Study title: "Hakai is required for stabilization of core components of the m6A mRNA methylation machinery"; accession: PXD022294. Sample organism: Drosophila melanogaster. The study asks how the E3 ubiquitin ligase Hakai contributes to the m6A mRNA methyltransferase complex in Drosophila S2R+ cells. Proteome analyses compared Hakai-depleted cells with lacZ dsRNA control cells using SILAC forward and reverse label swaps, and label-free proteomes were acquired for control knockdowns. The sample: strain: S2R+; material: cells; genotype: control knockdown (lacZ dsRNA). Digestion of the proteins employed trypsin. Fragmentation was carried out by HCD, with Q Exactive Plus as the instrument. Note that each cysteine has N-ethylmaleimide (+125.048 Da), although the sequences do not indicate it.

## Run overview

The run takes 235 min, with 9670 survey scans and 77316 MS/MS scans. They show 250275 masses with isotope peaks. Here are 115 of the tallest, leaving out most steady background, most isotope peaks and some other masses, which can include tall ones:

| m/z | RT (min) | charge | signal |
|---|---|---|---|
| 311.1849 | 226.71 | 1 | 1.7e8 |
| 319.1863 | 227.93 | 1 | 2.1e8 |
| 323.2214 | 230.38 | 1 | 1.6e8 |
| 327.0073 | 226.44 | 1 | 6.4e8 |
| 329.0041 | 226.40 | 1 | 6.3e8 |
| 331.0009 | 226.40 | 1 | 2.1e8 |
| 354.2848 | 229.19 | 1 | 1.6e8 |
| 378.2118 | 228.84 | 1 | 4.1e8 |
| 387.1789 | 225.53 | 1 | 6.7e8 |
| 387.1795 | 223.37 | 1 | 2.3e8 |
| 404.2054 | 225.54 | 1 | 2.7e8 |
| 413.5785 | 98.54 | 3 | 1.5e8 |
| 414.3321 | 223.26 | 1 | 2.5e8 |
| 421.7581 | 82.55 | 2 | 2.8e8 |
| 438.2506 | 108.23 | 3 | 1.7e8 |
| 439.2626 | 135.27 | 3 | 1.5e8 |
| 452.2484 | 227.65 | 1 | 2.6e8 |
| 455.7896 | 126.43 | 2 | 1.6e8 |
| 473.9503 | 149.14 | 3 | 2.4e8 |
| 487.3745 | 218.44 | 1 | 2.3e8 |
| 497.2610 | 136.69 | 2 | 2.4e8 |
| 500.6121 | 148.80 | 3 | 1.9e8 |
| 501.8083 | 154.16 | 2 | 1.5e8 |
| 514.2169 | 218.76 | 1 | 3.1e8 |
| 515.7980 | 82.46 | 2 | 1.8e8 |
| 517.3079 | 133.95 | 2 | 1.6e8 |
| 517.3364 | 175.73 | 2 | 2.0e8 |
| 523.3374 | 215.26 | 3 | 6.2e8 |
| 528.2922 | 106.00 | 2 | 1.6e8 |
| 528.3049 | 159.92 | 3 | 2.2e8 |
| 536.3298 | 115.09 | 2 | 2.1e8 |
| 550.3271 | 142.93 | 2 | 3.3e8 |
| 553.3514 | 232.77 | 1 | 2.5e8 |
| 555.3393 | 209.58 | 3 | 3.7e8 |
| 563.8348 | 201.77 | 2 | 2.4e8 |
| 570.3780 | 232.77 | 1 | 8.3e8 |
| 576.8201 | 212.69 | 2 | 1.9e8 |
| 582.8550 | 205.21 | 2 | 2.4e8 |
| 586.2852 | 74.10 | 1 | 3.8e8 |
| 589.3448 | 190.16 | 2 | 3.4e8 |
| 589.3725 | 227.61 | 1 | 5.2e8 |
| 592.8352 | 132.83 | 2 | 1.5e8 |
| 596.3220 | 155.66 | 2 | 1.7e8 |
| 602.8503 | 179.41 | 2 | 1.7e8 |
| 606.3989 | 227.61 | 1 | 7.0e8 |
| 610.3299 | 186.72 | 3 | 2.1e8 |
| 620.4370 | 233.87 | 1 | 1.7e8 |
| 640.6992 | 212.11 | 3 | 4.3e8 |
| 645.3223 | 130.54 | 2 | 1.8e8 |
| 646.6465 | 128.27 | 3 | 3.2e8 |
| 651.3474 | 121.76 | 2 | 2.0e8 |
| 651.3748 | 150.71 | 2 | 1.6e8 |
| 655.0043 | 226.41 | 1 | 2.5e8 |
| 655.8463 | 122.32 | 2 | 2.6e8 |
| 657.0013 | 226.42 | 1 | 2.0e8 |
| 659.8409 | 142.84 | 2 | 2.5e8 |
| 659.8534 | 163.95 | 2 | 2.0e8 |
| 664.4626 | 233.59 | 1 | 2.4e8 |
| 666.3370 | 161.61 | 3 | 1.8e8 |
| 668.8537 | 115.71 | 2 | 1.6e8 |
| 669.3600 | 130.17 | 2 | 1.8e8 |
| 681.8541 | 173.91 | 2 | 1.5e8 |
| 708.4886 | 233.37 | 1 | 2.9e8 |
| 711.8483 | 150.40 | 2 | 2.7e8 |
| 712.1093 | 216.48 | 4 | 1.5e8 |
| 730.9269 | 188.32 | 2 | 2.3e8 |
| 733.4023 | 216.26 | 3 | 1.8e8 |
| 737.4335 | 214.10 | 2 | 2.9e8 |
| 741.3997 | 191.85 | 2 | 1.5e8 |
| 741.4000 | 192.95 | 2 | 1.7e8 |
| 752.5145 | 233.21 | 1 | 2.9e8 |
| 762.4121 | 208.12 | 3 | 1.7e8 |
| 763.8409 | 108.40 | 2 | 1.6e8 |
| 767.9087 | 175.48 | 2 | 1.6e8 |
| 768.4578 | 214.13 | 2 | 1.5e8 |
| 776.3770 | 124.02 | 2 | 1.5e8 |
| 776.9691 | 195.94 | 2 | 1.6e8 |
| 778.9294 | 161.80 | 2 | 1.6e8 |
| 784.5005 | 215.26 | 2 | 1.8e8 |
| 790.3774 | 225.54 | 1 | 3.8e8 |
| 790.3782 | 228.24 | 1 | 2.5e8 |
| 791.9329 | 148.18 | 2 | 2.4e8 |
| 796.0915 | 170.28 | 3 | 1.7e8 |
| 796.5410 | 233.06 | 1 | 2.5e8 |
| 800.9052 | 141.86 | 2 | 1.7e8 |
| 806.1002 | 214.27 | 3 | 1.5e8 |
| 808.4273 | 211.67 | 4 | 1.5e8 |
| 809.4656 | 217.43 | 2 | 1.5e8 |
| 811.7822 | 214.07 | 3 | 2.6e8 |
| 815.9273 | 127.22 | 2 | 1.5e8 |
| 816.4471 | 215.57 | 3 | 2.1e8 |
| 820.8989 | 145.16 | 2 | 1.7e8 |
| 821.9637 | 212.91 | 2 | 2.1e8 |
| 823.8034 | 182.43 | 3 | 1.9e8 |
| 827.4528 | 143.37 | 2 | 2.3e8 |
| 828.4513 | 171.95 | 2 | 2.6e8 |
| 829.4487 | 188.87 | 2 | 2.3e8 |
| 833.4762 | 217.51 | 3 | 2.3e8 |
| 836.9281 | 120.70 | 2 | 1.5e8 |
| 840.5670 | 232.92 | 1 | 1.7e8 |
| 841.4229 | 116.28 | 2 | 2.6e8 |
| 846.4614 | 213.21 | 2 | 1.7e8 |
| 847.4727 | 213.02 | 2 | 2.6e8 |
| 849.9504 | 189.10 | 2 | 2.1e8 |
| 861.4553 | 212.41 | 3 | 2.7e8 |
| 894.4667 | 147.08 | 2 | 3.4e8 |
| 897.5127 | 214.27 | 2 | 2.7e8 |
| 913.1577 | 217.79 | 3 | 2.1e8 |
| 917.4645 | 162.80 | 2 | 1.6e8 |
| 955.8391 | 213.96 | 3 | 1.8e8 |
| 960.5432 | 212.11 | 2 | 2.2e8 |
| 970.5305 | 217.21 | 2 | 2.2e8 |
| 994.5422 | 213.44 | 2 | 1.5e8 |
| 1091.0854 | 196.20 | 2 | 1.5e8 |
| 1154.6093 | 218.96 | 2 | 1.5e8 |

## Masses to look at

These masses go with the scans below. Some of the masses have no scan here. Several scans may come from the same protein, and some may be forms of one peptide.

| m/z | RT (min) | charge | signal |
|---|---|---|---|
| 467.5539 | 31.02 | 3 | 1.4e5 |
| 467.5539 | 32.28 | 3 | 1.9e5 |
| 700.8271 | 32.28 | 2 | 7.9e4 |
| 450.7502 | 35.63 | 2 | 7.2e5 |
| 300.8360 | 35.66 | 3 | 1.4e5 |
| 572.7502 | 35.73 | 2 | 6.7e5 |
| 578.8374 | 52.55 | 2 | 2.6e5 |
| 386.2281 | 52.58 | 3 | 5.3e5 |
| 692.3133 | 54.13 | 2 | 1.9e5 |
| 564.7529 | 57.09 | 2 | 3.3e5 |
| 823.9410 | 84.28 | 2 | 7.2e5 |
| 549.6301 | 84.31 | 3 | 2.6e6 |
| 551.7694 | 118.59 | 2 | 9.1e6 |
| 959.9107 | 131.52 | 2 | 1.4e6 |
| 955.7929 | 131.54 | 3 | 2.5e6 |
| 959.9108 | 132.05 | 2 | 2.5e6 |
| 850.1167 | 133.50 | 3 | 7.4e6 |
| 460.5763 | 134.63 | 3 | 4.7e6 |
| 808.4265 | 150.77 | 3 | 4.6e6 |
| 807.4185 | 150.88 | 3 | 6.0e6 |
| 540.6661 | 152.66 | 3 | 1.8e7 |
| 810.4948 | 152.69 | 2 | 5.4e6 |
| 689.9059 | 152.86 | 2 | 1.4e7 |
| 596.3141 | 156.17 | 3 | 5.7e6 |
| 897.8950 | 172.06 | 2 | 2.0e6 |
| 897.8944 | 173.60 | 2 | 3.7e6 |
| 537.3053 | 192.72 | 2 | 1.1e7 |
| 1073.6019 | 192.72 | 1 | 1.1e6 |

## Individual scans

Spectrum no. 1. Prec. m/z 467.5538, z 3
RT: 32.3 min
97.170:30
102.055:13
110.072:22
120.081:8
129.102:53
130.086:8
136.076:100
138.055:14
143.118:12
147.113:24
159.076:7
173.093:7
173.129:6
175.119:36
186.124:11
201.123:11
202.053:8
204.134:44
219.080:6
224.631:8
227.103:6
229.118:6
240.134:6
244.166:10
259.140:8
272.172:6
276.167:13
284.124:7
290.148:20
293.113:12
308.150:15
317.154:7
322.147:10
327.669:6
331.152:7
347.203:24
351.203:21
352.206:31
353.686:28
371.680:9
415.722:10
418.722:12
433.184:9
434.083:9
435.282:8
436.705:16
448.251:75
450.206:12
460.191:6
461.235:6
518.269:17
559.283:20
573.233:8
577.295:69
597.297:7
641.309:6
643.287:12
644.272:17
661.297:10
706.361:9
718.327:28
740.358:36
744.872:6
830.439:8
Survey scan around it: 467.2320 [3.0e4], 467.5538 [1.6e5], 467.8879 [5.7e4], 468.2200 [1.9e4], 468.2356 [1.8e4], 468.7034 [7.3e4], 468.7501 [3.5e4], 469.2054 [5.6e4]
Marked peaks: y1 +R at 175.119 | y2 +T at 276.167 | y3 +A at 347.203 | y4 +T at 448.251 | y4^2 at 224.631 | y5 +E at 577.295 | y6 +Y at 740.358 | b6 at 661.297 | b6^2 at 331.152 | y2-NH3 at 259.140 | y5-H2O at 559.283 | b2-NH3 at 240.134 | b2-H2O^2 at 120.081 | b5-NH3 at 573.233 | b6-CH4SO at 597.297 | b6-H2O at 643.287 | b6-NH3 at 644.272 | b6-H2O^2 at 322.147 | int. TA at 173.093 | int. AM[Oxidation] at 219.080 | int. YE at 293.113 | immonium E at 102.055 | immonium Y at 136.076
Candidates, best first: {"QKAM[Oxidation]DAYETATR": "high"}
Protein: Intermembrane lipid transfer protein Vps13 (Vps13, A1Z713)

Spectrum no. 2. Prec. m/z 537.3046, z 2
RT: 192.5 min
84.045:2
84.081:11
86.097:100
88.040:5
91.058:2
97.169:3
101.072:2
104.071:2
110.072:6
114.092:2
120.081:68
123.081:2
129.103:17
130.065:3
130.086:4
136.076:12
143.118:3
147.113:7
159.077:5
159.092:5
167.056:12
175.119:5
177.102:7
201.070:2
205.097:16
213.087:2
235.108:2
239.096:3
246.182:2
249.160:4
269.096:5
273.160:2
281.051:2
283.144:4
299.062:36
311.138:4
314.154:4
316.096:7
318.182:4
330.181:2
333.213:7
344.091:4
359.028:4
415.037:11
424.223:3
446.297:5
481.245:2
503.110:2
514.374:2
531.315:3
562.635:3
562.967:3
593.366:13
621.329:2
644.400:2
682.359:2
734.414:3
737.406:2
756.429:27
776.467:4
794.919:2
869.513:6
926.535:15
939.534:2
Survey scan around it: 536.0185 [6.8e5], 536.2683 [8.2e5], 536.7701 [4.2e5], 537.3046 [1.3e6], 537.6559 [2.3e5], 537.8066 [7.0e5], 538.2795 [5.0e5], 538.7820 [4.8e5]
Marked peaks: y1 +K at 147.113 | y2 +V at 246.182 | y3 +S at 333.213 | y4 +L at 446.297 | y5 +F at 593.366 | y6 +Y at 756.429 | y7 +I at 869.513 | y8 +G at 926.535 | b2 +FG at 205.097 | b3 +I at 318.182 | b4 +Y at 481.245 | y1-H2O at 129.103 | y1-NH3 at 130.086 | a2 at 177.102 | int. YF-CO at 283.144 | int. YF at 311.138 | int. IYF at 424.223 | immonium K-NH3 at 84.081 | immonium L/I at 86.097 | immonium F at 120.081 | immonium Y at 136.076
Candidates, best first: {"FGIYFLSVK": "high"}
Protein: Intermembrane lipid transfer protein Vps13 (Vps13, A1Z713)

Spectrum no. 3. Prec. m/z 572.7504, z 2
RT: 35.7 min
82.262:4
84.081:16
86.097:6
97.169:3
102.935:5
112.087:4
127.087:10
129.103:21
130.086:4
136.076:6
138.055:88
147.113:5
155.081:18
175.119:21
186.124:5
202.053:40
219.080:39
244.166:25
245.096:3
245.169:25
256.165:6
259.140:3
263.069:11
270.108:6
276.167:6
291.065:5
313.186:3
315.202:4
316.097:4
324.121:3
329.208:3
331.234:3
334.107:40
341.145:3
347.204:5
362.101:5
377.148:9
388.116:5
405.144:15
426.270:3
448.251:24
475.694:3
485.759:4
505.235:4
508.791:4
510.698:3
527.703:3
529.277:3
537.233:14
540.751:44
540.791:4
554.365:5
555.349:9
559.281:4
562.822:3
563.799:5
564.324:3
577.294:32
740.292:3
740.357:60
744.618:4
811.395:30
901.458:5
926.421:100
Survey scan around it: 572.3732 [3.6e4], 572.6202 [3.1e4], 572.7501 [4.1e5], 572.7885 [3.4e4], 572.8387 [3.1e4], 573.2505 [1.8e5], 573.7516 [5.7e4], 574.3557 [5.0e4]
Compared with scan 1, this peptide measures about 256.15 Da lighter. The peaks in common include that scan's y1, y2, y3, y4, y5 and y6. Shifted by that mass: scan 1's b6 to 405.144 (b4 here).
Marked peaks: y1 +R at 175.119 | y2 +T at 276.167 | y3 +A at 347.204 | y4 +T at 448.251 | y5 +E at 577.294 | y6 +Y at 740.357 | y7 +A at 811.395 | y8 +D at 926.421 | y9^2 +M[Oxidation] at 537.233 | b2 +AM[Oxidation] at 219.080 | b3 +D at 334.107 | b4 +A at 405.144 | y2-NH3 at 259.140 | y5-H2O at 559.281 | y9-CH4SO^2 at 505.235 | b2-CH4SO at 155.081 | b3-CH4SO at 270.108 | b3-H2O at 316.097 | b4-CH4SO at 341.145 | a4 at 377.148 | precursor-CH4SO^2 at 540.751 | int. M[Oxidation]D at 263.069 | immonium R-NH3 at 112.087 | immonium Y at 136.076
Candidates, best first: {"AM[Oxidation]DAYETATR": "high"}
Protein: Intermembrane lipid transfer protein Vps13 (Vps13, A1Z713)

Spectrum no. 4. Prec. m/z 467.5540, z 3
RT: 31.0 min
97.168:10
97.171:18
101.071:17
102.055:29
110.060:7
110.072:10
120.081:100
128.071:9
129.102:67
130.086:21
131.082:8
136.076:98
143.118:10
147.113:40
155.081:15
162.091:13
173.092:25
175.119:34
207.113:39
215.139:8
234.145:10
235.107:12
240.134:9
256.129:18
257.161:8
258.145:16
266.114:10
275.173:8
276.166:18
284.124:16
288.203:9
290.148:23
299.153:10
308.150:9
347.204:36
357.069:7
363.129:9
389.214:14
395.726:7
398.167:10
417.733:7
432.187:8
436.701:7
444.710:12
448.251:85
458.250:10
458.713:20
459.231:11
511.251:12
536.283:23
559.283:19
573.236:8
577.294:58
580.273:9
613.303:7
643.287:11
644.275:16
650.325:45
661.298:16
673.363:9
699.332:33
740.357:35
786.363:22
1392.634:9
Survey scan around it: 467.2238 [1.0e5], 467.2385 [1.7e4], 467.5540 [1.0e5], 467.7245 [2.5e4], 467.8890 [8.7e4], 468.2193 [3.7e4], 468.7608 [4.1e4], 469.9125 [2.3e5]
Same precursor as scan 1. The peaks in common include scan 1's b6, y1, y2, y3, y4, y5 and y6.
Marked peaks: y1 +R at 175.119 | y2 +T at 276.166 | y3 +A at 347.204 | y4 +T at 448.251 | y5 +E at 577.294 | y6 +Y at 740.357 | b2 +QK at 257.161 | b6 at 661.298 | y5-H2O at 559.283 | b2-NH3 at 240.134 | b2-H2O^2 at 120.081 | b5-NH3 at 573.236 | b6-H2O at 643.287 | b6-NH3 at 644.275 | a1 at 101.071 | int. TA-H2O at 155.081 | int. TA at 173.092 | int. AY-CO at 207.113 | int. AY at 235.107 | immonium E at 102.055 | immonium Y at 136.076
Candidates, best first: {"QKAM[Oxidation]DAYETATR": "high"}
Protein: Intermembrane lipid transfer protein Vps13 (Vps13, A1Z713)

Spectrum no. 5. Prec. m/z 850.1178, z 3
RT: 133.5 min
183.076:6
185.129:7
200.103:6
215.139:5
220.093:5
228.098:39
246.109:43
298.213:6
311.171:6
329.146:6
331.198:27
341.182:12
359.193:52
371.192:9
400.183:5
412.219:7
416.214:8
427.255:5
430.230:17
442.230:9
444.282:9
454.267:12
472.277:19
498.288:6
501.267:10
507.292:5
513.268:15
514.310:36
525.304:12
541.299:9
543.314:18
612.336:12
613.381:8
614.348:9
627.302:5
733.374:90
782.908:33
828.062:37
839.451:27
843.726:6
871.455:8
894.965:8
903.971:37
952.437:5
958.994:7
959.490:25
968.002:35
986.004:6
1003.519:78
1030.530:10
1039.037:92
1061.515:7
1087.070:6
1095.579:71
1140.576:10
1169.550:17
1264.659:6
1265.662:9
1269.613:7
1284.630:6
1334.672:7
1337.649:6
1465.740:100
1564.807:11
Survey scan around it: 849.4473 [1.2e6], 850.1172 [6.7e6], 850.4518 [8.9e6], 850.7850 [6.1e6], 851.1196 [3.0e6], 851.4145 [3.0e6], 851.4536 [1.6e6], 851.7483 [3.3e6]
Marked peaks: y4 at 514.310 | y5 +V at 613.381 | y10 at 1140.576 | y11 +E at 1269.613 | y13 +PV at 1465.740 | y13^2 at 733.374 | y14 +V at 1564.807 | y14^2 at 782.908 | y15^2 +L at 839.451 | y17^2 +QE at 968.002 | y18^2 +A at 1003.519 | y19^2 +A at 1039.037 | y20^2 +L at 1095.579 | b3 +SSA at 246.109 | b4 +I at 359.193 | b5 +L at 472.277 | b6 +A at 543.314 | b7 +A at 614.348 | b9 +QE at 871.455 | b18^2 at 903.971 | y17-H2O^2 at 958.994 | y19-NH3^2 at 1030.530 | y20-NH3^2 at 1087.070 | b3-H2O at 228.098 | b4-H2O at 341.182 | b5-H2O at 454.267 | b6-H2O at 525.304 | b18-H2O^2 at 894.965 | b19-H2O^2 at 959.490 | a4 at 331.198 | a5 at 444.282 | int. AI at 185.129 | int. AQ at 200.103 | int. AIL at 298.213 | int. VPN at 311.171 | int. AQE at 329.146 | int. QEL at 371.192 | int. AAQE at 400.183 | int. AQEL at 442.230
Candidates, best first: {"SSAILAAQELVPVESSSHEVPNRK": "high"}
Protein: Intermembrane lipid transfer protein Vps13 (Vps13, A1Z713)

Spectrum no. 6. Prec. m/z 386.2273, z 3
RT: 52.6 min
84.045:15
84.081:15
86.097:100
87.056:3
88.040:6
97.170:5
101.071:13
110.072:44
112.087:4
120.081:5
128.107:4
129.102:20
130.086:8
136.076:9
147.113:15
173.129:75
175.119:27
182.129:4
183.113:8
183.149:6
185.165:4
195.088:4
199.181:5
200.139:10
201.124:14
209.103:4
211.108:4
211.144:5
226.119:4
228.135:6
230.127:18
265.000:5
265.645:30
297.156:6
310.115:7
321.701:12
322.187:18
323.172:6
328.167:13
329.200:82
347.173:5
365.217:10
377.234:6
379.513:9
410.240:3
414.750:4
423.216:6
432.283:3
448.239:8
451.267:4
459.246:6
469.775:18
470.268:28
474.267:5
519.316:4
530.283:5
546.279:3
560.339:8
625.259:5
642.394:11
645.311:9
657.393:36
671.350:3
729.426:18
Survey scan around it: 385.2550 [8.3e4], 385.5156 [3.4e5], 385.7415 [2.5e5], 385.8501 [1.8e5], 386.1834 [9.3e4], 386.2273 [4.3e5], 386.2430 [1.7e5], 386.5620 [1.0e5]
Marked peaks: y1 +K at 147.113 | y5 at 642.394 | y5^2 at 321.701 | y6 +S at 729.426 | y6^2 at 365.217 | y7^2 +V at 414.750 | b2 +TV at 201.124 | y1-H2O at 129.102 | y1-NH3 at 130.086 | y8-H2O^2 at 469.775 | y8-NH3^2 at 470.268 | b2-H2O at 183.113 | b4-H2O at 410.240 | a2 at 173.129 | immonium E-H2O at 84.045 | immonium K-NH3 at 84.081 | immonium L/I at 86.097 | immonium Q at 101.071 | immonium R-NH3 at 112.087
Candidates, best first: {"TVQVSPIREK": "high"}
Protein: Intermembrane lipid transfer protein Vps13 (Vps13, A1Z713)
Probable co-eluting peptide: DGHSLDAHFR, charge 3, m/z 385.52; its peaks: y1 at 175.119 | b3 at 310.115 | y2 at 322.187 | y3 at 459.246 | y4 at 530.283 | b6 at 625.259 | y5 at 645.311

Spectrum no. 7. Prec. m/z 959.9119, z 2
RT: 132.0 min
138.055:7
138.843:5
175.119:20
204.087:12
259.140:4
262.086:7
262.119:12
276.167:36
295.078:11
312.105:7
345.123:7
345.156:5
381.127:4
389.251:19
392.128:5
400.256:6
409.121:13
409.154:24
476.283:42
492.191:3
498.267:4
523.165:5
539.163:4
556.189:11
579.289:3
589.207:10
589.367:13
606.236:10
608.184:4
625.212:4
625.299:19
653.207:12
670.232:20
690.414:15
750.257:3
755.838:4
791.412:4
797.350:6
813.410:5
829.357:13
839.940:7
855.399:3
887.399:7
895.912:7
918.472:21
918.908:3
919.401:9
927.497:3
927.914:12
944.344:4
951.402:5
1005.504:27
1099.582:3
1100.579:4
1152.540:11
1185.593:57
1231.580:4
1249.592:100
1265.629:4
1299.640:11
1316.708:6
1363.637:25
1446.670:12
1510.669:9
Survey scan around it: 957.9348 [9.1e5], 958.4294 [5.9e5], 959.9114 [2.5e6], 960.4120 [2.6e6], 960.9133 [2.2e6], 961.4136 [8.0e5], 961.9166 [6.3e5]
Marked peaks: y1 +R at 175.119 | y2 +T at 276.167 | y3 +I at 389.251 | y4 +S at 476.283 | y5 +L at 589.367 | y6 +T at 690.414 | y7 +C at 918.472 | y8 +S at 1005.504 | y9 +M[Oxidation] at 1152.540 | y10 +P at 1249.592 | y10^2 at 625.299 | y11 +N at 1363.637 | y13^2 +MM[Dioxidation] at 829.357 | b2 +FN at 262.119 | b4 +MM[Dioxidation] at 556.189 | b5 +N at 670.232 | y2-NH3 at 259.140 | y10-CH4SO at 1185.593 | y10-H2O at 1231.580 | y11-CH4SO at 1299.640 | b4-NH3 at 539.163 | b5-NH3 at 653.207 | b6-NH3 at 750.257 | precursor-CH4SO^2 at 927.914 | precursor-NH3^2 at 951.402 | int. MM[Dioxidation] at 295.078 | int. NMM[Dioxidation] at 409.121 | int. NMM[Dioxidation]N at 523.165
Candidates, best first: {"FNMM[Dioxidation]NPM[Oxidation]SCTLSITR": "medium", "FNM[Dioxidation]MNPM[Oxidation]SCTLSITR": "very low"}
The doubt is over which residue is modified.
Protein: Intermembrane lipid transfer protein Vps13 (Vps13, A1Z713)

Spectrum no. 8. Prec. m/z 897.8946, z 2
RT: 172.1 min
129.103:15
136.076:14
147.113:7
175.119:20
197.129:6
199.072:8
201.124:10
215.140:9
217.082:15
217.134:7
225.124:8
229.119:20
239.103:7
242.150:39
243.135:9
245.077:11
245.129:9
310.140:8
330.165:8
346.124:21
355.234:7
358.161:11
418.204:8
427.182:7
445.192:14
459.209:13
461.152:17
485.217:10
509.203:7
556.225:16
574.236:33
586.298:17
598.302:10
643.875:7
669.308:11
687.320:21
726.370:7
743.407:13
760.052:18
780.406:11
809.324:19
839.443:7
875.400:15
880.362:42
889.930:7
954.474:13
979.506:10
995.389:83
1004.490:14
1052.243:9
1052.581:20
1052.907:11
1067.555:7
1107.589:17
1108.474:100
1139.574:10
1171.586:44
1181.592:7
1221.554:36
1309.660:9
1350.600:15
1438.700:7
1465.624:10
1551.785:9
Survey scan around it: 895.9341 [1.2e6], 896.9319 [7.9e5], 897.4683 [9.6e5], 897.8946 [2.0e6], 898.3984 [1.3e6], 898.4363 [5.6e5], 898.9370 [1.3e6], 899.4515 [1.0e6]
Marked peaks: y1 +R at 175.119 | y3 +NE at 418.204 | y5 +CY at 809.324 | y6 +A at 880.362 | y7 +D at 995.389 | y8 +I at 1108.474 | y9 +I at 1221.554 | y10 +E at 1350.600 | y11 +D at 1465.624 | b2 +LD at 229.119 | b3 +T at 330.165 | b4 +D at 445.192 | b5 +E at 574.236 | b6 +I at 687.320 | b4-H2O at 427.182 | b5-H2O at 556.225 | b6-H2O at 669.308 | a2 at 201.124 | int. DT-H2O at 199.072 | int. EI-CO at 215.140 | int. DT at 217.082 | int. EI-H2O at 225.124 | int. EI at 243.135 | int. DE at 245.077 | int. TDE at 346.124 | int. DEI at 358.161 | int. TDEI at 459.209 | int. DTDE at 461.152 | immonium Y at 136.076
Candidates, best first: {"LDTDEIIDACYNER": "high"}
Protein: Intermembrane lipid transfer protein Vps13 (Vps13, A1Z713)

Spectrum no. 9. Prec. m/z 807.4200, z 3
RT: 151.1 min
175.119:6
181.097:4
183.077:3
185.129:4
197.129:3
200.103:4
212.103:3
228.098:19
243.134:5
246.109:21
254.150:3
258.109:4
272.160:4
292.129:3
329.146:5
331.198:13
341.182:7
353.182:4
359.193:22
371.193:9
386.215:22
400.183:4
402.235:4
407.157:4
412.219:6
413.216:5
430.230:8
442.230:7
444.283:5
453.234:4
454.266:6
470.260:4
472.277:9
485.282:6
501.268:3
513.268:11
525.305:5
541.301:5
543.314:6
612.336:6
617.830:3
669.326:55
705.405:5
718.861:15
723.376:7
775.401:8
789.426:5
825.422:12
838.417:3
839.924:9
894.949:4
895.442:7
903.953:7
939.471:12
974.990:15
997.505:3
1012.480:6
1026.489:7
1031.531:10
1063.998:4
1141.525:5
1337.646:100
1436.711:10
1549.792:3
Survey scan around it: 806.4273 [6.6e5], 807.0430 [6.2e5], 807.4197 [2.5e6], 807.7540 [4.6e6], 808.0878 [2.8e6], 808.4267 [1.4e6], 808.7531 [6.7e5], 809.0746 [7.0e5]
Relative to scan 5, this peptide measures about 128.09 Da lighter. Shared peaks include scan 5's b3, b4, b5 and b6. Moved by the same mass: that scan's y4 to 386.215 (y3 here), y5 to 485.282 (y4 here), y10 to 1012.480 (y9 here), y11 to 1141.525 (y10 here), y13 to 1337.646 (y12 here).
Marked peaks: y1 +R at 175.119 | y3 +PN at 386.215 | y4 +V at 485.282 | y7 +SHE at 838.417 | y9 +SS at 1012.480 | y10 +E at 1141.525 | y12 +PV at 1337.646 | y12^2 at 669.326 | y13 +V at 1436.711 | y13^2 at 718.861 | y14 +L at 1549.792 | y14^2 at 775.401 | y15^2 +E at 839.924 | y17^2 +AQ at 939.471 | y18^2 +A at 974.990 | y19^2 +L at 1031.531 | b3 +SSA at 246.109 | b4 +I at 359.193 | b5 +L at 472.277 | b6 +A at 543.314 | b3-H2O at 228.098 | b4-H2O at 341.182 | b5-H2O at 454.266 | b6-H2O at 525.305 | a4 at 331.198 | a5 at 444.283 | int. AI at 185.129 | int. VP at 197.129 | int. AQ at 200.103 | int. PN at 212.103 | int. EL at 243.134 | int. SAI-H2O at 254.150 | int. QE at 258.109 | int. SAI at 272.160 | int. AQE at 329.146 | int. QEL-H2O at 353.182 | int. QEL at 371.193 | int. AAQE at 400.183 | int. AQEL at 442.230 | int. QELV at 470.260
Candidates, best first: {"SSAILAAQELVPVESSSHEVPNR": "high"}
Protein: Intermembrane lipid transfer protein Vps13 (Vps13, A1Z713)

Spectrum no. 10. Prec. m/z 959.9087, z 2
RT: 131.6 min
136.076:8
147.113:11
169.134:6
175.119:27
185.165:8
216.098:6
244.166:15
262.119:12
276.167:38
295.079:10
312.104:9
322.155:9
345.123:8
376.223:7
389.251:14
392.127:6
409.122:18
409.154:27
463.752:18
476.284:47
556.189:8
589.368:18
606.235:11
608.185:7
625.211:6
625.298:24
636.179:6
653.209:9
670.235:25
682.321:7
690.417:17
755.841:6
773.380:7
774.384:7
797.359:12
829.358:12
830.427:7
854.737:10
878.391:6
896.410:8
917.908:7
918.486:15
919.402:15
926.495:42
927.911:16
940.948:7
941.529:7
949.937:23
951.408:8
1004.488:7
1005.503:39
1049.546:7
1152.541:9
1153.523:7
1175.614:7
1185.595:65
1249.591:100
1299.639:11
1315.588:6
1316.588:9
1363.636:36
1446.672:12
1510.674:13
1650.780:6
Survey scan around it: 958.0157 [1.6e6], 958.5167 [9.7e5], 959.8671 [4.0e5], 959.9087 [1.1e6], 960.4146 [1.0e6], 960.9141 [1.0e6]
Marked peaks: y1 +R at 175.119 | y2 +T at 276.167 | y3 +I at 389.251 | y4 +S at 476.284 | y5 +L at 589.368 | y6 +T at 690.417 | y8 +SC at 1005.503 | y9 +M[Oxidation] at 1152.541 | y10 +P at 1249.591 | y10^2 at 625.298 | y11 +N at 1363.636 | y11^2 at 682.321 | y13^2 +MM[Dioxidation] at 829.358 | b2 +FN at 262.119 | b4 +MM[Dioxidation] at 556.189 | b5 +N at 670.235 | y10-CH4SO at 1185.595 | y11-CH4SO at 1299.639 | y13-CH4SO^2 at 797.359 | b5-NH3 at 653.209 | precursor-CH4SO^2 at 927.911 | precursor-NH3^2 at 951.408 | int. MM[Dioxidation] at 295.079 | int. NMM[Dioxidation] at 409.122
Candidates, best first: {"FNMM[Dioxidation]NPM[Oxidation]SCTLSITR": "medium", "FNM[Dioxidation]MNPM[Oxidation]SCTLSITR": "very low"}
The doubt is over which residue is modified.
Protein: Intermembrane lipid transfer protein Vps13 (Vps13, A1Z713)

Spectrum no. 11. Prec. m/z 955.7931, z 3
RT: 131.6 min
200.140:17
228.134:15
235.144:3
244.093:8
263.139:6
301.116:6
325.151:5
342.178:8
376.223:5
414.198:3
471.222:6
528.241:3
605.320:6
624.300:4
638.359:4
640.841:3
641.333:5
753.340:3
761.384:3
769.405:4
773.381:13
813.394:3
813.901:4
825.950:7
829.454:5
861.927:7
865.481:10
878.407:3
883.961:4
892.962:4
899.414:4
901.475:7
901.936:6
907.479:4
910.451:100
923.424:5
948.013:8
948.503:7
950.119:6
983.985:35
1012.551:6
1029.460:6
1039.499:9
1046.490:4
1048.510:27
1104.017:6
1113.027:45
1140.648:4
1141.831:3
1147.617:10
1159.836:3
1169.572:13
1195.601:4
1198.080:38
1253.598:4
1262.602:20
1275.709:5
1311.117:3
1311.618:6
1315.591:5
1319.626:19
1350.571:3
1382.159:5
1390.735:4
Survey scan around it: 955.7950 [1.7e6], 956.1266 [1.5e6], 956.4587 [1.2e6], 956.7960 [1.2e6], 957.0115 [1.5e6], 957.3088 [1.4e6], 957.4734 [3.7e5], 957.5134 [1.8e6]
Marked peaks: y10^2 at 605.320 | y11^2 +A at 640.841 | y14^2 +SEE at 813.394 | y15^2 +P at 861.927 | y16^2 +P at 910.451 | y17^2 +F at 983.985 | y18^2 +E at 1048.510 | y19^2 +E at 1113.027 | y20^2 +L at 1169.572 | y21^2 +G at 1198.080 | y22^2 +E at 1262.602 | y23^2 +N at 1319.626 | b2 +NL at 228.134 | b3 +N at 342.178 | b4 +E at 471.222 | b5 +G at 528.241 | b6 +L at 641.333 | b8 +EE at 899.414 | b9 +F at 1046.490 | y16-NH3^2 at 901.936 | y18-H2O^2 at 1039.499 | y19-H2O^2 at 1104.017 | y22-H2O^2 at 1253.598 | y23-NH3^2 at 1311.117 | b3-NH3 at 325.151 | b6-NH3 at 624.300 | b7-NH3 at 753.340 | b9-NH3 at 1029.460 | a2 at 200.140 | precursor-NH3^3 at 950.119 | int. NE at 244.093 | int. NEG at 301.116 | int. LNEG at 414.198 | y14^2 iso1 at 813.901 | y23-NH3^2 iso1 at 1311.618
Candidates, best first: {"NLNEGLEEFPPSEEAPQEAQVRPER": "high"}
Protein: Intermembrane lipid transfer protein Vps13 (Vps13, A1Z713)

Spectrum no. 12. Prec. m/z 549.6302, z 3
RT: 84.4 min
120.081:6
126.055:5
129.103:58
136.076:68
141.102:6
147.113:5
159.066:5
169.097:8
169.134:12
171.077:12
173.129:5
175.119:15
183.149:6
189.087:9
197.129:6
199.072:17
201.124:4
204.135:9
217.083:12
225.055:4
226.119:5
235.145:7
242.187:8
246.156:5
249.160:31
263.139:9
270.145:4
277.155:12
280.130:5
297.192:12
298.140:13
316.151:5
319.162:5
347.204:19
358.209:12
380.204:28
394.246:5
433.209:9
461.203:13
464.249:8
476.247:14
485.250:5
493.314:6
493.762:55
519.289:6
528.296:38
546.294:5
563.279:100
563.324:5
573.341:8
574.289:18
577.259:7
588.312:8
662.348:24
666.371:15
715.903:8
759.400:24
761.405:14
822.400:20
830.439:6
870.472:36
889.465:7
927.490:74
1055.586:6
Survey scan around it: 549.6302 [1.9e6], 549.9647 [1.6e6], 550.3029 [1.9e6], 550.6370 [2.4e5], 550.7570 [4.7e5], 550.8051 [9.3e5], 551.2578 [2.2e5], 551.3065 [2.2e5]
Marked peaks: y1 +R at 175.119 | y2 +A at 246.156 | y3 +T at 347.204 | y4 +E at 476.247 | y5 +S at 563.279 | y6 +V at 662.348 | y7 +P at 759.400 | y7^2 at 380.204 | y8 +A at 830.439 | y9 +P at 927.490 | y9^2 at 464.249 | y10 +K at 1055.586 | y10^2 at 528.296 | y12^2 +YI at 666.371 | y13^2 +V at 715.903 | b2 +ES at 217.083 | b3 +V at 316.151 | y10-H2O^2 at 519.289 | b2-H2O at 199.072 | b3-H2O at 298.140 | b4-H2O at 461.203 | b5-H2O at 574.289 | b8-H2O at 870.472 | a2 at 189.087 | int. PA-CO at 141.102 | int. PA at 169.097 | int. PV-CO at 169.134 | int. PV at 197.129 | int. VY-CO at 235.145 | int. IK at 242.187 | int. YI-CO at 249.160 | int. VY at 263.139 | int. YI at 277.155 | int. KPA at 297.192 | int. KPAP at 394.246 | immonium Y at 136.076
Candidates, best first: {"ESVYIKPAPVSETAR": "high"}
Protein: Intermembrane lipid transfer protein Vps13 (Vps13, A1Z713)

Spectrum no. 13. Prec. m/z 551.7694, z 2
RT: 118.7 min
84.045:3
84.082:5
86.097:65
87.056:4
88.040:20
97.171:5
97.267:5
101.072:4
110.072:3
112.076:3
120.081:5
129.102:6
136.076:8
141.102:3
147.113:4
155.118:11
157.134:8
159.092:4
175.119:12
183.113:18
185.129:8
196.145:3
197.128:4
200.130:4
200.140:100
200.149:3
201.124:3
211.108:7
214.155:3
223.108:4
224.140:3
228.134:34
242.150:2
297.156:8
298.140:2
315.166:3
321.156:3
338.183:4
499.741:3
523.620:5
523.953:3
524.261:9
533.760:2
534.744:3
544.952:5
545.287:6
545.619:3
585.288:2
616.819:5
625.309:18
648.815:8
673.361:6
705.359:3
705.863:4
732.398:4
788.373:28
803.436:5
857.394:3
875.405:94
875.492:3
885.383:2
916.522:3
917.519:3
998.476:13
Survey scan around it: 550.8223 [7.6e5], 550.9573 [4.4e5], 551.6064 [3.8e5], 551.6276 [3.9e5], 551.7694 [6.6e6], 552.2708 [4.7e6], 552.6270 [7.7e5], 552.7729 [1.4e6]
Marked peaks: y1 +R at 175.119 | y2 +Y at 338.183 | y3 +W at 524.261 | y4 +T at 625.309 | y5 +Y at 788.373 | y6 +S at 875.405 | b2 +NL at 228.134 | b3 +S at 315.166 | y2-NH3 at 321.156 | y6-H2O at 857.394 | b2-NH3 at 211.108 | b3-H2O at 297.156 | b3-NH3 at 298.140 | a1 at 87.056 | a2 at 200.140 | int. LS-H2O at 183.113 | int. LS at 201.124 | immonium L/I at 86.097 | immonium Y at 136.076 | immonium W at 159.092
Candidates, best first: {"NLSYTWYR": "high"}
Protein: Intermembrane lipid transfer protein Vps13 (Vps13, A1Z713)

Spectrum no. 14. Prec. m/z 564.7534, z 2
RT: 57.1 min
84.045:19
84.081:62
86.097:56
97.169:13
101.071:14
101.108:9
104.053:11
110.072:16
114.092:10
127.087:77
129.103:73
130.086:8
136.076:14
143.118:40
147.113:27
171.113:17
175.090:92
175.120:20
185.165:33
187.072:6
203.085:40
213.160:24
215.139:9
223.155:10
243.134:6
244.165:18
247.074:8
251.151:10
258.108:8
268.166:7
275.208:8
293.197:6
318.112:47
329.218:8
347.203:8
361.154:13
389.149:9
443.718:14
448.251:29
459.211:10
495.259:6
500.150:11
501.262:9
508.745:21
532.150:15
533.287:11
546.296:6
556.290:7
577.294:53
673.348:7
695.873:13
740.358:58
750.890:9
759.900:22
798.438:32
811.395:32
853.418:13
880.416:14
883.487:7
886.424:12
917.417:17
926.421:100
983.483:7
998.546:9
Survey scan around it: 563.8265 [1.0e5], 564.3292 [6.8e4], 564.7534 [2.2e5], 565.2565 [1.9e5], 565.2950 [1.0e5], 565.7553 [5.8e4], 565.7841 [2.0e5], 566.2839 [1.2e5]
Compared with scan 3, this peptide measures about 15.99 Da lighter. Recurring here: scan 3's y1, y3, y4, y5, y6, y7 and y8. Moved by the same mass: that scan's b2 to 203.085, b3 to 318.112, b4 to 389.149.
Marked peaks: y1 +R at 175.120 | y3 +AT at 347.203 | y4 +T at 448.251 | y5 +E at 577.294 | y6 +Y at 740.358 | y7 +A at 811.395 | y8 +D at 926.421 | b2 +AM at 203.085 | b3 +D at 318.112 | b4 +A at 389.149 | a2 at 175.090 | a4 at 361.154 | immonium E-H2O at 84.045 | immonium M at 104.053 | immonium Y at 136.076
Candidates, best first: {"AMDAYETATR": "high"}
Protein: Intermembrane lipid transfer protein Vps13 (Vps13, A1Z713)

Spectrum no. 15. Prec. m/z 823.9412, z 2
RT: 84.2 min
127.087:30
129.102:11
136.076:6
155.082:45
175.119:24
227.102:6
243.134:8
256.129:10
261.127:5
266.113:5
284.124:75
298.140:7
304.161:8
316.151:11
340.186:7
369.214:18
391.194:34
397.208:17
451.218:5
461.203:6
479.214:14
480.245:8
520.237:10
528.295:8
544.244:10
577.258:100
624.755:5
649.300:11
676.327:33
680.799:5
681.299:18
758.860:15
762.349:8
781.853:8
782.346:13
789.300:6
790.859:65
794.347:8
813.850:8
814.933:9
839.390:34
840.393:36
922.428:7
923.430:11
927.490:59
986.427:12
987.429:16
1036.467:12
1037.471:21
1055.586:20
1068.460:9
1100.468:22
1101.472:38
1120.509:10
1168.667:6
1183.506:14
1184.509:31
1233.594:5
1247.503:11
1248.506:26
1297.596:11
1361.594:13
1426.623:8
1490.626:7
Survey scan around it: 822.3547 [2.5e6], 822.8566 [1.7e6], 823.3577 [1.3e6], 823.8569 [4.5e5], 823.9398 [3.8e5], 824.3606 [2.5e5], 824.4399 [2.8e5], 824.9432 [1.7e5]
Same neutral mass as scan 12, in a different charge state and at about the same time. Recurring here: scan 12's b3, y1, y9, y10 and y10^2.
Marked peaks: y1 +R at 175.119 | y9 at 927.490 | y10 +K at 1055.586 | y10^2 at 528.295 | y11 +I at 1168.667 | b3 +ESV at 316.151 | b4 +Y at 479.214 | b3-H2O at 298.140 | b4-H2O at 461.203 | a4 at 451.218 | precursor-H2O^2 at 814.933 | immonium Y at 136.076
Candidates, best first: {"ESVYIKPAPVSETAR": "fairly high"}
Protein: Intermembrane lipid transfer protein Vps13 (Vps13, A1Z713)
Probable co-eluting peptide: GPELM[Oxidation]NM[Oxidation]YVGESER, charge 2, m/z 822.35; its peaks: b2 at 155.082 | b3 at 284.124 | y2 at 304.161 | y3 at 391.194 | b4 at 397.208 | y4 at 520.237 | b5 at 544.244 | y5 at 577.258 | y6 at 676.327 | y7 at 839.390 | y8 at 986.427 | y9 at 1100.468 | y10 at 1247.503

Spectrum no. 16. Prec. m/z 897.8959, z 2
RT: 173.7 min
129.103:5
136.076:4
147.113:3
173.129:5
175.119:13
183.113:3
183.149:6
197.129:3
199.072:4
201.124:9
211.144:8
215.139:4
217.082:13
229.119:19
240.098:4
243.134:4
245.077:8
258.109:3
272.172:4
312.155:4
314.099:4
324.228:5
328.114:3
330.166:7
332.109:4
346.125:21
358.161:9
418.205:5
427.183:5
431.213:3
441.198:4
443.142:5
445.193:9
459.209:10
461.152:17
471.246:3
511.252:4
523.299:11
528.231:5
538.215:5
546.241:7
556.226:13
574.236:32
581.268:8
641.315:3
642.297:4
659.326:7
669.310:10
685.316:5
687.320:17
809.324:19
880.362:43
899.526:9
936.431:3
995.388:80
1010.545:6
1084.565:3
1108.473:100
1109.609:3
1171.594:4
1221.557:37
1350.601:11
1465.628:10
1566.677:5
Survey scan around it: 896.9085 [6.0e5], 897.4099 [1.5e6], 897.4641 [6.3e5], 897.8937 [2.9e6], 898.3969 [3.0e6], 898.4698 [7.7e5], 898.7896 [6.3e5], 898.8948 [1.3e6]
Same precursor as scan 8, but 2 min later. Shared peaks include that scan's y3, y5, y6, y7, y8, y9, y10 and y11.
Marked peaks: y1 +R at 175.119 | y3 +NE at 418.205 | y4 +Y at 581.268 | y5 +C at 809.324 | y6 +A at 880.362 | y7 +D at 995.388 | y8 +I at 1108.473 | y9 +I at 1221.557 | y10 +E at 1350.601 | y11 +D at 1465.628 | y12 +T at 1566.677 | b2 +LD at 229.119 | b3 +T at 330.166 | b4 +D at 445.193 | b5 +E at 574.236 | b6 +I at 687.320 | b3-H2O at 312.155 | b4-H2O at 427.183 | b5-H2O at 556.226 | b6-H2O at 669.310 | a2 at 201.124 | a5 at 546.241 | a6 at 659.326 | int. DT-H2O at 199.072 | int. EI-CO at 215.139 | int. DT at 217.082 | int. EI at 243.134 | int. DE at 245.077 | int. DTD-H2O at 314.099 | int. TDE-H2O at 328.114 | int. DTD at 332.109 | int. TDE at 346.125 | int. DEI at 358.161 | int. TDEI at 459.209 | int. DTDE at 461.152 | int. DEII at 471.246 | immonium Y at 136.076
Candidates, best first: {"LDTDEIIDACYNER": "high"}
Protein: Intermembrane lipid transfer protein Vps13 (Vps13, A1Z713)

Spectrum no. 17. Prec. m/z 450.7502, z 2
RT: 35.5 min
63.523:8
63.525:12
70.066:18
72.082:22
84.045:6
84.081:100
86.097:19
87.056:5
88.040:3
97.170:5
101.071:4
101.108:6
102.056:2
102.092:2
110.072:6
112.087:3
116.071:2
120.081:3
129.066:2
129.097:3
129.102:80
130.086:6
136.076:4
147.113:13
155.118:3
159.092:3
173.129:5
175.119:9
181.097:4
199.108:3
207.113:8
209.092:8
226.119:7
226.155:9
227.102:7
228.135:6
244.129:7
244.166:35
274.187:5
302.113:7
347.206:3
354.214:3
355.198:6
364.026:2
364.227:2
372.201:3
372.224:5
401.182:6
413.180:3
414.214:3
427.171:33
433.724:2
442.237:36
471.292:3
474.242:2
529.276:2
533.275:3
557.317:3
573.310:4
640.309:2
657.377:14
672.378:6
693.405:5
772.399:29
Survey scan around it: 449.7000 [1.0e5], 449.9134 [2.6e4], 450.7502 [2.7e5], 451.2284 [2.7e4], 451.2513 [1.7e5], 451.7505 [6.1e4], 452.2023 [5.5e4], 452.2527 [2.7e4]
Marked peaks: y1 +K at 147.113 | y2 +P at 244.166 | y3 +Q at 372.224 | y4 +V at 471.292 | y5 +W at 657.377 | y6 +D at 772.399 | b2 +KD at 244.129 | b4 +WV at 529.276 | y1-H2O at 129.102 | y1-NH3 at 130.086 | y2-H2O at 226.155 | y3-H2O at 354.214 | y3-NH3 at 355.198 | b2-H2O at 226.119 | b2-NH3 at 227.102 | b3-NH3 at 413.180 | b5-NH3 at 640.309 | a1 at 101.108 | precursor-NH3^2 at 442.237 | int. DWV at 401.182 | int. WVQ at 414.214 | immonium P at 70.066 | immonium V at 72.082 | immonium Q-NH3 at 84.045 | immonium K-NH3 at 84.081 | immonium D at 88.040 | immonium Q at 101.071 | immonium W at 159.092
Candidates, best first: {"KDWVQPK": "high"}
Protein: Intermembrane lipid transfer protein Vps13 (Vps13, A1Z713)

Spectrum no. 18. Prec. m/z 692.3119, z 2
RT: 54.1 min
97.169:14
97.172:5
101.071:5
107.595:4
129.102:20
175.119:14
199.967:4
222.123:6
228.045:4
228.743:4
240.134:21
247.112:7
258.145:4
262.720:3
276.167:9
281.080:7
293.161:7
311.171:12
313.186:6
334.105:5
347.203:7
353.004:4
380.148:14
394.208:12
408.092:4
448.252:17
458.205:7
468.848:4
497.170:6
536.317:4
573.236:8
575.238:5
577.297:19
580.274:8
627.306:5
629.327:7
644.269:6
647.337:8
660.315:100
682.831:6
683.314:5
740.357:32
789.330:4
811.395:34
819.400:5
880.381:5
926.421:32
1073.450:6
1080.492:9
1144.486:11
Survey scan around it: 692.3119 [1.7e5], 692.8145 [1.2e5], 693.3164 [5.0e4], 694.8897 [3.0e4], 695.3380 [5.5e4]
Relative to scan 1, the neutral mass is about 17.03 Da lighter. The peaks in common include that scan's y1, y2, y3, y4, y5 and y6. Moved by the same mass: that scan's b6 to 644.269.
Marked peaks: y1 +R at 175.119 | y2 +T at 276.167 | y3 +A at 347.203 | y4 +T at 448.252 | y5 +E at 577.297 | y6 +Y at 740.357 | y7 +A at 811.395 | y8 +D at 926.421 | y9 +M[Oxidation] at 1073.450 | y10 +A at 1144.486 | b2 +[Gln->pyro-Glu]-QK at 240.134 | b3 +A at 311.171 | b4 +M[Oxidation] at 458.205 | b5 +D at 573.236 | b6 +A at 644.269 | y10-CH4SO at 1080.492 | b2-H2O at 222.123 | b3-H2O at 293.161 | b4-CH4SO at 394.208 | b6-CH4SO at 580.274 | b7-H2O at 789.330 | precursor-CH4SO^2 at 660.315 | precursor-H2O^2 at 683.314 | int. AM[Oxidation]D at 334.105 | int. M[Oxidation]DAY at 497.170 | immonium Q at 101.071
Candidates, best first: {"[Gln->pyro-Glu]-QKAM[Oxidation]DAYETATR": "high"}
Protein: Intermembrane lipid transfer protein Vps13 (Vps13, A1Z713)

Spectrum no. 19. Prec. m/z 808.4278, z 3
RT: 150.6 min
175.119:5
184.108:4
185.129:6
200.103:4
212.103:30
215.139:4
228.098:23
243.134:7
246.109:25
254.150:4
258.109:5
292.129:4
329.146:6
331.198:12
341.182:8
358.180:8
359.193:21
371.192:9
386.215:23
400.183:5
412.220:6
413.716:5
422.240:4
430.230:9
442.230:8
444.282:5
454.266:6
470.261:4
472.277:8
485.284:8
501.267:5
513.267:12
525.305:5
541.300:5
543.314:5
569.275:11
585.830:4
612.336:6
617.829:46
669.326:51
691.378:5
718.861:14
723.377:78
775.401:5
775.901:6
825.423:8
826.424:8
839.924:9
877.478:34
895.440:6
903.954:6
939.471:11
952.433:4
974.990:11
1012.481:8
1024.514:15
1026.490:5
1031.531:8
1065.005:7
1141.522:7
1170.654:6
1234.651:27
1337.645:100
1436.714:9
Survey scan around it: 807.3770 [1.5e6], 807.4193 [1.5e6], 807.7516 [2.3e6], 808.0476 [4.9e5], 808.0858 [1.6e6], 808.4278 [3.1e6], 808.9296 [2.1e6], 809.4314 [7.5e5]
Marked peaks: y1 +R at 175.119 | y3 +PN at 386.215 | y4 +V at 485.284 | y9 at 1012.481 | y10 +E at 1141.522 | y12 +PV at 1337.645 | y12^2 at 669.326 | y13 +V at 1436.714 | y13^2 at 718.861 | y14^2 +L at 775.401 | y15^2 +E at 839.924 | y17^2 +AQ at 939.471 | y18^2 +A at 974.990 | y19^2 +L at 1031.531 | b3 +SSA at 246.109 | b4 +I at 359.193 | b5 +L at 472.277 | b6 +A at 543.314 | b3-H2O at 228.098 | b4-H2O at 341.182 | b5-H2O at 454.266 | b6-H2O at 525.305 | a4 at 331.198 | a5 at 444.282 | int. PN-CO at 184.108 | int. AI at 185.129 | int. AQ at 200.103 | int. PN at 212.103 | int. EL-CO at 215.139 | int. EL at 243.134 | int. QE at 258.109 | int. AQE at 329.146 | int. QEL at 371.192 | int. AAQE at 400.183 | int. AQEL at 442.230 | int. QELV at 470.261 | y14^2 iso1 at 775.901
Candidates, best first: {"SSAILAAQELVPVESSSHEVPNR isolated at M+3": "fairly high"}
Protein: Intermembrane lipid transfer protein Vps13 (Vps13, A1Z713)

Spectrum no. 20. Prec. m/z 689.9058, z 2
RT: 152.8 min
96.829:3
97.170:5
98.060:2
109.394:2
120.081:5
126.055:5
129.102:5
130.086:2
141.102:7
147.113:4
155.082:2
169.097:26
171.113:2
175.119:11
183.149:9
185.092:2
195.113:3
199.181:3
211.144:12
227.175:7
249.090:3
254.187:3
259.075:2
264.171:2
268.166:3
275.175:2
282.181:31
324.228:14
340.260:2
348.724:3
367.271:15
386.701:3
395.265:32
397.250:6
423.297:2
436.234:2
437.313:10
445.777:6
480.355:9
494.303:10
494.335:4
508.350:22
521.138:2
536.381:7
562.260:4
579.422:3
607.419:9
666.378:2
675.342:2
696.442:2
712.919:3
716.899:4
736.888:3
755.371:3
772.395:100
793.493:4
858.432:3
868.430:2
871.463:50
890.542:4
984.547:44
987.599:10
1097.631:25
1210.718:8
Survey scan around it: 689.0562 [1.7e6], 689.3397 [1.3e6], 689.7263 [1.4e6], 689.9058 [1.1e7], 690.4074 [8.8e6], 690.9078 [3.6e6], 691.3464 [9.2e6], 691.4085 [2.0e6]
Marked peaks: y1 +R at 175.119 | y5 at 562.260 | y6 +I at 675.342 | y7 +P at 772.395 | y7^2 at 386.701 | y8 +V at 871.463 | y8^2 at 436.234 | y9 +I at 984.547 | y10 +I at 1097.631 | y11 +I at 1210.718 | b2 +AP at 169.097 | b3 +I at 282.181 | b4 +I at 395.265 | b5 +I at 508.350 | b6 +V at 607.419 | y7-NH3 at 755.371 | b3-H2O at 264.171 | a2 at 141.102 | a3 at 254.187 | a4 at 367.271 | a5 at 480.355 | a6 at 579.422 | int. IG at 171.113 | int. PI-CO at 183.149 | int. II-CO at 199.181 | int. PI at 211.144 | int. II at 227.175 | int. PIG at 268.166 | int. PII at 324.228 | int. III at 340.260 | int. IIVP at 423.297 | int. PIII at 437.313 | int. PIIIV at 536.381
Candidates, best first: {"APIIIVPIGSQDR": "high"}
Protein: Intermembrane lipid transfer protein Vps13 (Vps13, A1Z713)

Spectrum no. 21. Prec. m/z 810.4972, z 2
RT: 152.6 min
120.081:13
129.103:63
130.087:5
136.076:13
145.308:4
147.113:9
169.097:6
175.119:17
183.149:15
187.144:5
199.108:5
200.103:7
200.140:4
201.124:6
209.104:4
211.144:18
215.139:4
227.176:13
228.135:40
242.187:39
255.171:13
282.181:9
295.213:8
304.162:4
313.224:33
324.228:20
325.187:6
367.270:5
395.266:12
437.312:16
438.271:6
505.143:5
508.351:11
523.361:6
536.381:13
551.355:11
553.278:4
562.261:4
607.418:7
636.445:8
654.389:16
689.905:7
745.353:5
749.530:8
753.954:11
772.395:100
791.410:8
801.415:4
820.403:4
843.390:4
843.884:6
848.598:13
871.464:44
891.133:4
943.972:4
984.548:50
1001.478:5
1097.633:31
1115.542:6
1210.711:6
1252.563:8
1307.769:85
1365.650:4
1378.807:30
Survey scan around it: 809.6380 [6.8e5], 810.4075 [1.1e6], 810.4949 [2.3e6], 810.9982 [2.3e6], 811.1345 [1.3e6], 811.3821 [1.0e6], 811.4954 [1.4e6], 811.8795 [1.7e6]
Compared with scan 20, the neutral mass is about 241.18 Da heavier. Recurring here: scan 20's y1, y5, y7, y8, y9, y10 and y11. Moved by the same mass: that scan's b3 to 523.361 (b5 here), b4 to 636.445 (b6 here), b5 to 749.530 (b7 here), b6 to 848.598 (b8 here).
Marked peaks: y1 +R at 175.119 | y5 at 562.261 | y7 +PI at 772.395 | y8 +V at 871.464 | y9 +I at 984.548 | y10 +I at 1097.633 | y11 +I at 1210.711 | y12 +P at 1307.769 | y12^2 at 654.389 | y13 +A at 1378.807 | y13^2 at 689.905 | y14^2 +K at 753.954 | b2 +IK at 242.187 | b3 +A at 313.224 | b5 +PI at 523.361 | b6 +I at 636.445 | b7 +I at 749.530 | b8 +V at 848.598 | b3-H2O at 295.213 | int. AP at 169.097 | int. PI-CO at 183.149 | int. KA at 200.140 | int. PI at 211.144 | int. II at 227.176 | int. API at 282.181 | int. PII at 324.228 | int. APII at 395.266 | int. PIII at 437.312 | int. PIIIV at 536.381
Candidates, best first: {"IKAPIIIVPIGSQDR": "high"}
Protein: Intermembrane lipid transfer protein Vps13 (Vps13, A1Z713)

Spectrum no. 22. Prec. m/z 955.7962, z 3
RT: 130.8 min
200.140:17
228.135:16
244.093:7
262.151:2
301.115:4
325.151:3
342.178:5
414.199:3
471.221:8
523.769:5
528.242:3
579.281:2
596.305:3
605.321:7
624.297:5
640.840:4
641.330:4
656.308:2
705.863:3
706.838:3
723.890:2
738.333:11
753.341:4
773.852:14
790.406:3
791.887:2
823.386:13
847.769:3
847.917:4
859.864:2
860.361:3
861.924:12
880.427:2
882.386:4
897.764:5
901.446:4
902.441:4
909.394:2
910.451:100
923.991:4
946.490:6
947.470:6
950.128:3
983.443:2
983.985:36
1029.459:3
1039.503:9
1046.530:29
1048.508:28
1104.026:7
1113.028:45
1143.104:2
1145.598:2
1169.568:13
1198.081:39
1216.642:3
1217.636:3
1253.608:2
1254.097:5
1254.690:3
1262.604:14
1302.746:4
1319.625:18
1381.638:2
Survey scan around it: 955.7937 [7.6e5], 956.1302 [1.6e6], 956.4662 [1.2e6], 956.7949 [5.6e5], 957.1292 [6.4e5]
The same precursor as scan 11. The peaks in common include that scan's y16^2, y17^2, y18^2, y19^2, y20^2, y21^2, y22^2 and y23^2.
Marked peaks: y10^2 at 605.321 | y11^2 +A at 640.840 | y15^2 at 861.924 | y16^2 +P at 910.451 | y17^2 +F at 983.985 | y18^2 +E at 1048.508 | y19^2 +E at 1113.028 | y20^2 +L at 1169.568 | y21^2 +G at 1198.081 | y22^2 +E at 1262.604 | y23^2 +N at 1319.625 | b2 +NL at 228.135 | b3 +N at 342.178 | b4 +E at 471.221 | b5 +G at 528.242 | b6 +L at 641.330 | y16-H2O^2 at 901.446 | y18-H2O^2 at 1039.503 | y19-H2O^2 at 1104.026 | y22-H2O^2 at 1253.608 | y22-NH3^2 at 1254.097 | b3-NH3 at 325.151 | b6-NH3 at 624.297 | b7-NH3 at 753.341 | b8-NH3 at 882.386 | b9-NH3 at 1029.459 | a2 at 200.140 | int. NE at 244.093 | int. NEG at 301.115 | int. LNEG at 414.199
Candidates, best first: {"NLNEGLEEFPPSEEAPQEAQVRPER": "fairly high"}
Protein: Intermembrane lipid transfer protein Vps13 (Vps13, A1Z713)

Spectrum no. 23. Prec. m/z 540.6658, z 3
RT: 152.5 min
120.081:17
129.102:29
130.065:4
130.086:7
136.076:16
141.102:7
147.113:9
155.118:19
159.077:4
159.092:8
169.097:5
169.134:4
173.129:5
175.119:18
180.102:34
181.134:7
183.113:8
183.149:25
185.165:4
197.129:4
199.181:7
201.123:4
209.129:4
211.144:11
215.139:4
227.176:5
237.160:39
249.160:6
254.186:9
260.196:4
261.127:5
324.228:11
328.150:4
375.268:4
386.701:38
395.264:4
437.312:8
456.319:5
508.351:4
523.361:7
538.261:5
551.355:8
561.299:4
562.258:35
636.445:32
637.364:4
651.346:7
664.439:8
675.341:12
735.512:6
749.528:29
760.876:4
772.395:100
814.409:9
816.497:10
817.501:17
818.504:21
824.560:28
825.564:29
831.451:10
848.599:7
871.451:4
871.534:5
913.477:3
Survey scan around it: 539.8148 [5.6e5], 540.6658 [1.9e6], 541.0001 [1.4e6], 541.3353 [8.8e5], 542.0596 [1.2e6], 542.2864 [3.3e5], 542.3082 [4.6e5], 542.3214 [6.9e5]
The same neutral mass as scan 21, at another charge and at about the same time. The peaks in common include scan 21's b5, b6, b7, b8, y1, y5 and y7.
Marked peaks: y1 +R at 175.119 | y5 at 562.258 | y6 +I at 675.341 | y7 +P at 772.395 | y7^2 at 386.701 | b5 at 523.361 | b6 +I at 636.445 | b7 +I at 749.528 | b7^2 at 375.268 | b8 +V at 848.599 | b4-NH3^2 at 197.129 | int. PII at 324.228 | int. APII at 395.264 | int. PIII at 437.312
Candidates, best first: {"IKAPIIIVPIGSQDR": "high"}
Protein: Intermembrane lipid transfer protein Vps13 (Vps13, A1Z713)

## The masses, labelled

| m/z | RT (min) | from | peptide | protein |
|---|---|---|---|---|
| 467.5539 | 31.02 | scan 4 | QKAM[Oxidation]DAYETATR | Vps13 |
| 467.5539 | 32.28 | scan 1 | QKAM[Oxidation]DAYETATR | Vps13 |
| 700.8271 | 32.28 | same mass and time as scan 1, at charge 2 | QKAM[Oxidation]DAYETATR | Vps13 |
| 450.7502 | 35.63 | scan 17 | KDWVQPK | Vps13 |
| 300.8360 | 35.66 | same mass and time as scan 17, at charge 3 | KDWVQPK | Vps13 |
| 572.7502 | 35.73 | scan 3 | AM[Oxidation]DAYETATR | Vps13 |
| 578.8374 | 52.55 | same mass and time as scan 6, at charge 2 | TVQVSPIREK | Vps13 |
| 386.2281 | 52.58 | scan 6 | TVQVSPIREK | Vps13 |
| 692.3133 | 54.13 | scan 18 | [Gln->pyro-Glu]-QKAM[Oxidation]DAYETATR | Vps13 |
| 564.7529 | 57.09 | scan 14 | AMDAYETATR | Vps13 |
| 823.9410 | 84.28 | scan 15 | ESVYIKPAPVSETAR | Vps13 |
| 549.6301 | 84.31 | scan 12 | ESVYIKPAPVSETAR | Vps13 |
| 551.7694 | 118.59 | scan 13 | NLSYTWYR | Vps13 |
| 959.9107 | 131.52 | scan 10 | FNMM[Dioxidation]NPM[Oxidation]SCTLSITR (site uncertain) | Vps13 |
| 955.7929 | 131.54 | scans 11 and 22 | NLNEGLEEFPPSEEAPQEAQVRPER | Vps13 |
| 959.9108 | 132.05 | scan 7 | FNMM[Dioxidation]NPM[Oxidation]SCTLSITR (site uncertain) | Vps13 |
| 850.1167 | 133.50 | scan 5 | SSAILAAQELVPVESSSHEVPNRK | Vps13 |
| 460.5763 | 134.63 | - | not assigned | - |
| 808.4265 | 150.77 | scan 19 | SSAILAAQELVPVESSSHEVPNR isolated at M+3 | Vps13 |
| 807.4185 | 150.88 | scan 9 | SSAILAAQELVPVESSSHEVPNR | Vps13 |
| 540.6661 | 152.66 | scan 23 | IKAPIIIVPIGSQDR | Vps13 |
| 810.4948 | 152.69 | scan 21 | IKAPIIIVPIGSQDR | Vps13 |
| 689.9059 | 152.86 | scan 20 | APIIIVPIGSQDR | Vps13 |
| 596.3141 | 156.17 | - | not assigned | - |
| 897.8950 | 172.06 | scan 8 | LDTDEIIDACYNER | Vps13 |
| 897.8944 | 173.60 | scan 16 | LDTDEIIDACYNER | Vps13 |
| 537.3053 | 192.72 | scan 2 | FGIYFLSVK | Vps13 |
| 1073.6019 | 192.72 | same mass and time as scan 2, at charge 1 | FGIYFLSVK | Vps13 |

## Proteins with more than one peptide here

- Scans 1, 2, 3, 4, 5, 6, 7, 8, 9, 10, 11, 12, 13, 14, 15, 16, 17, 18, 19, 20, 21, 22 and 23: 14 peptides of Intermembrane lipid transfer protein Vps13 (Vps13, A1Z713). These scans cover residues 1237-1248, 1255-1269, 1337-1359, 1392-1416, 1427-1436, 1465-1473, 1511-1531, 1581-1595 and 1603-1626 of its 3321 residues.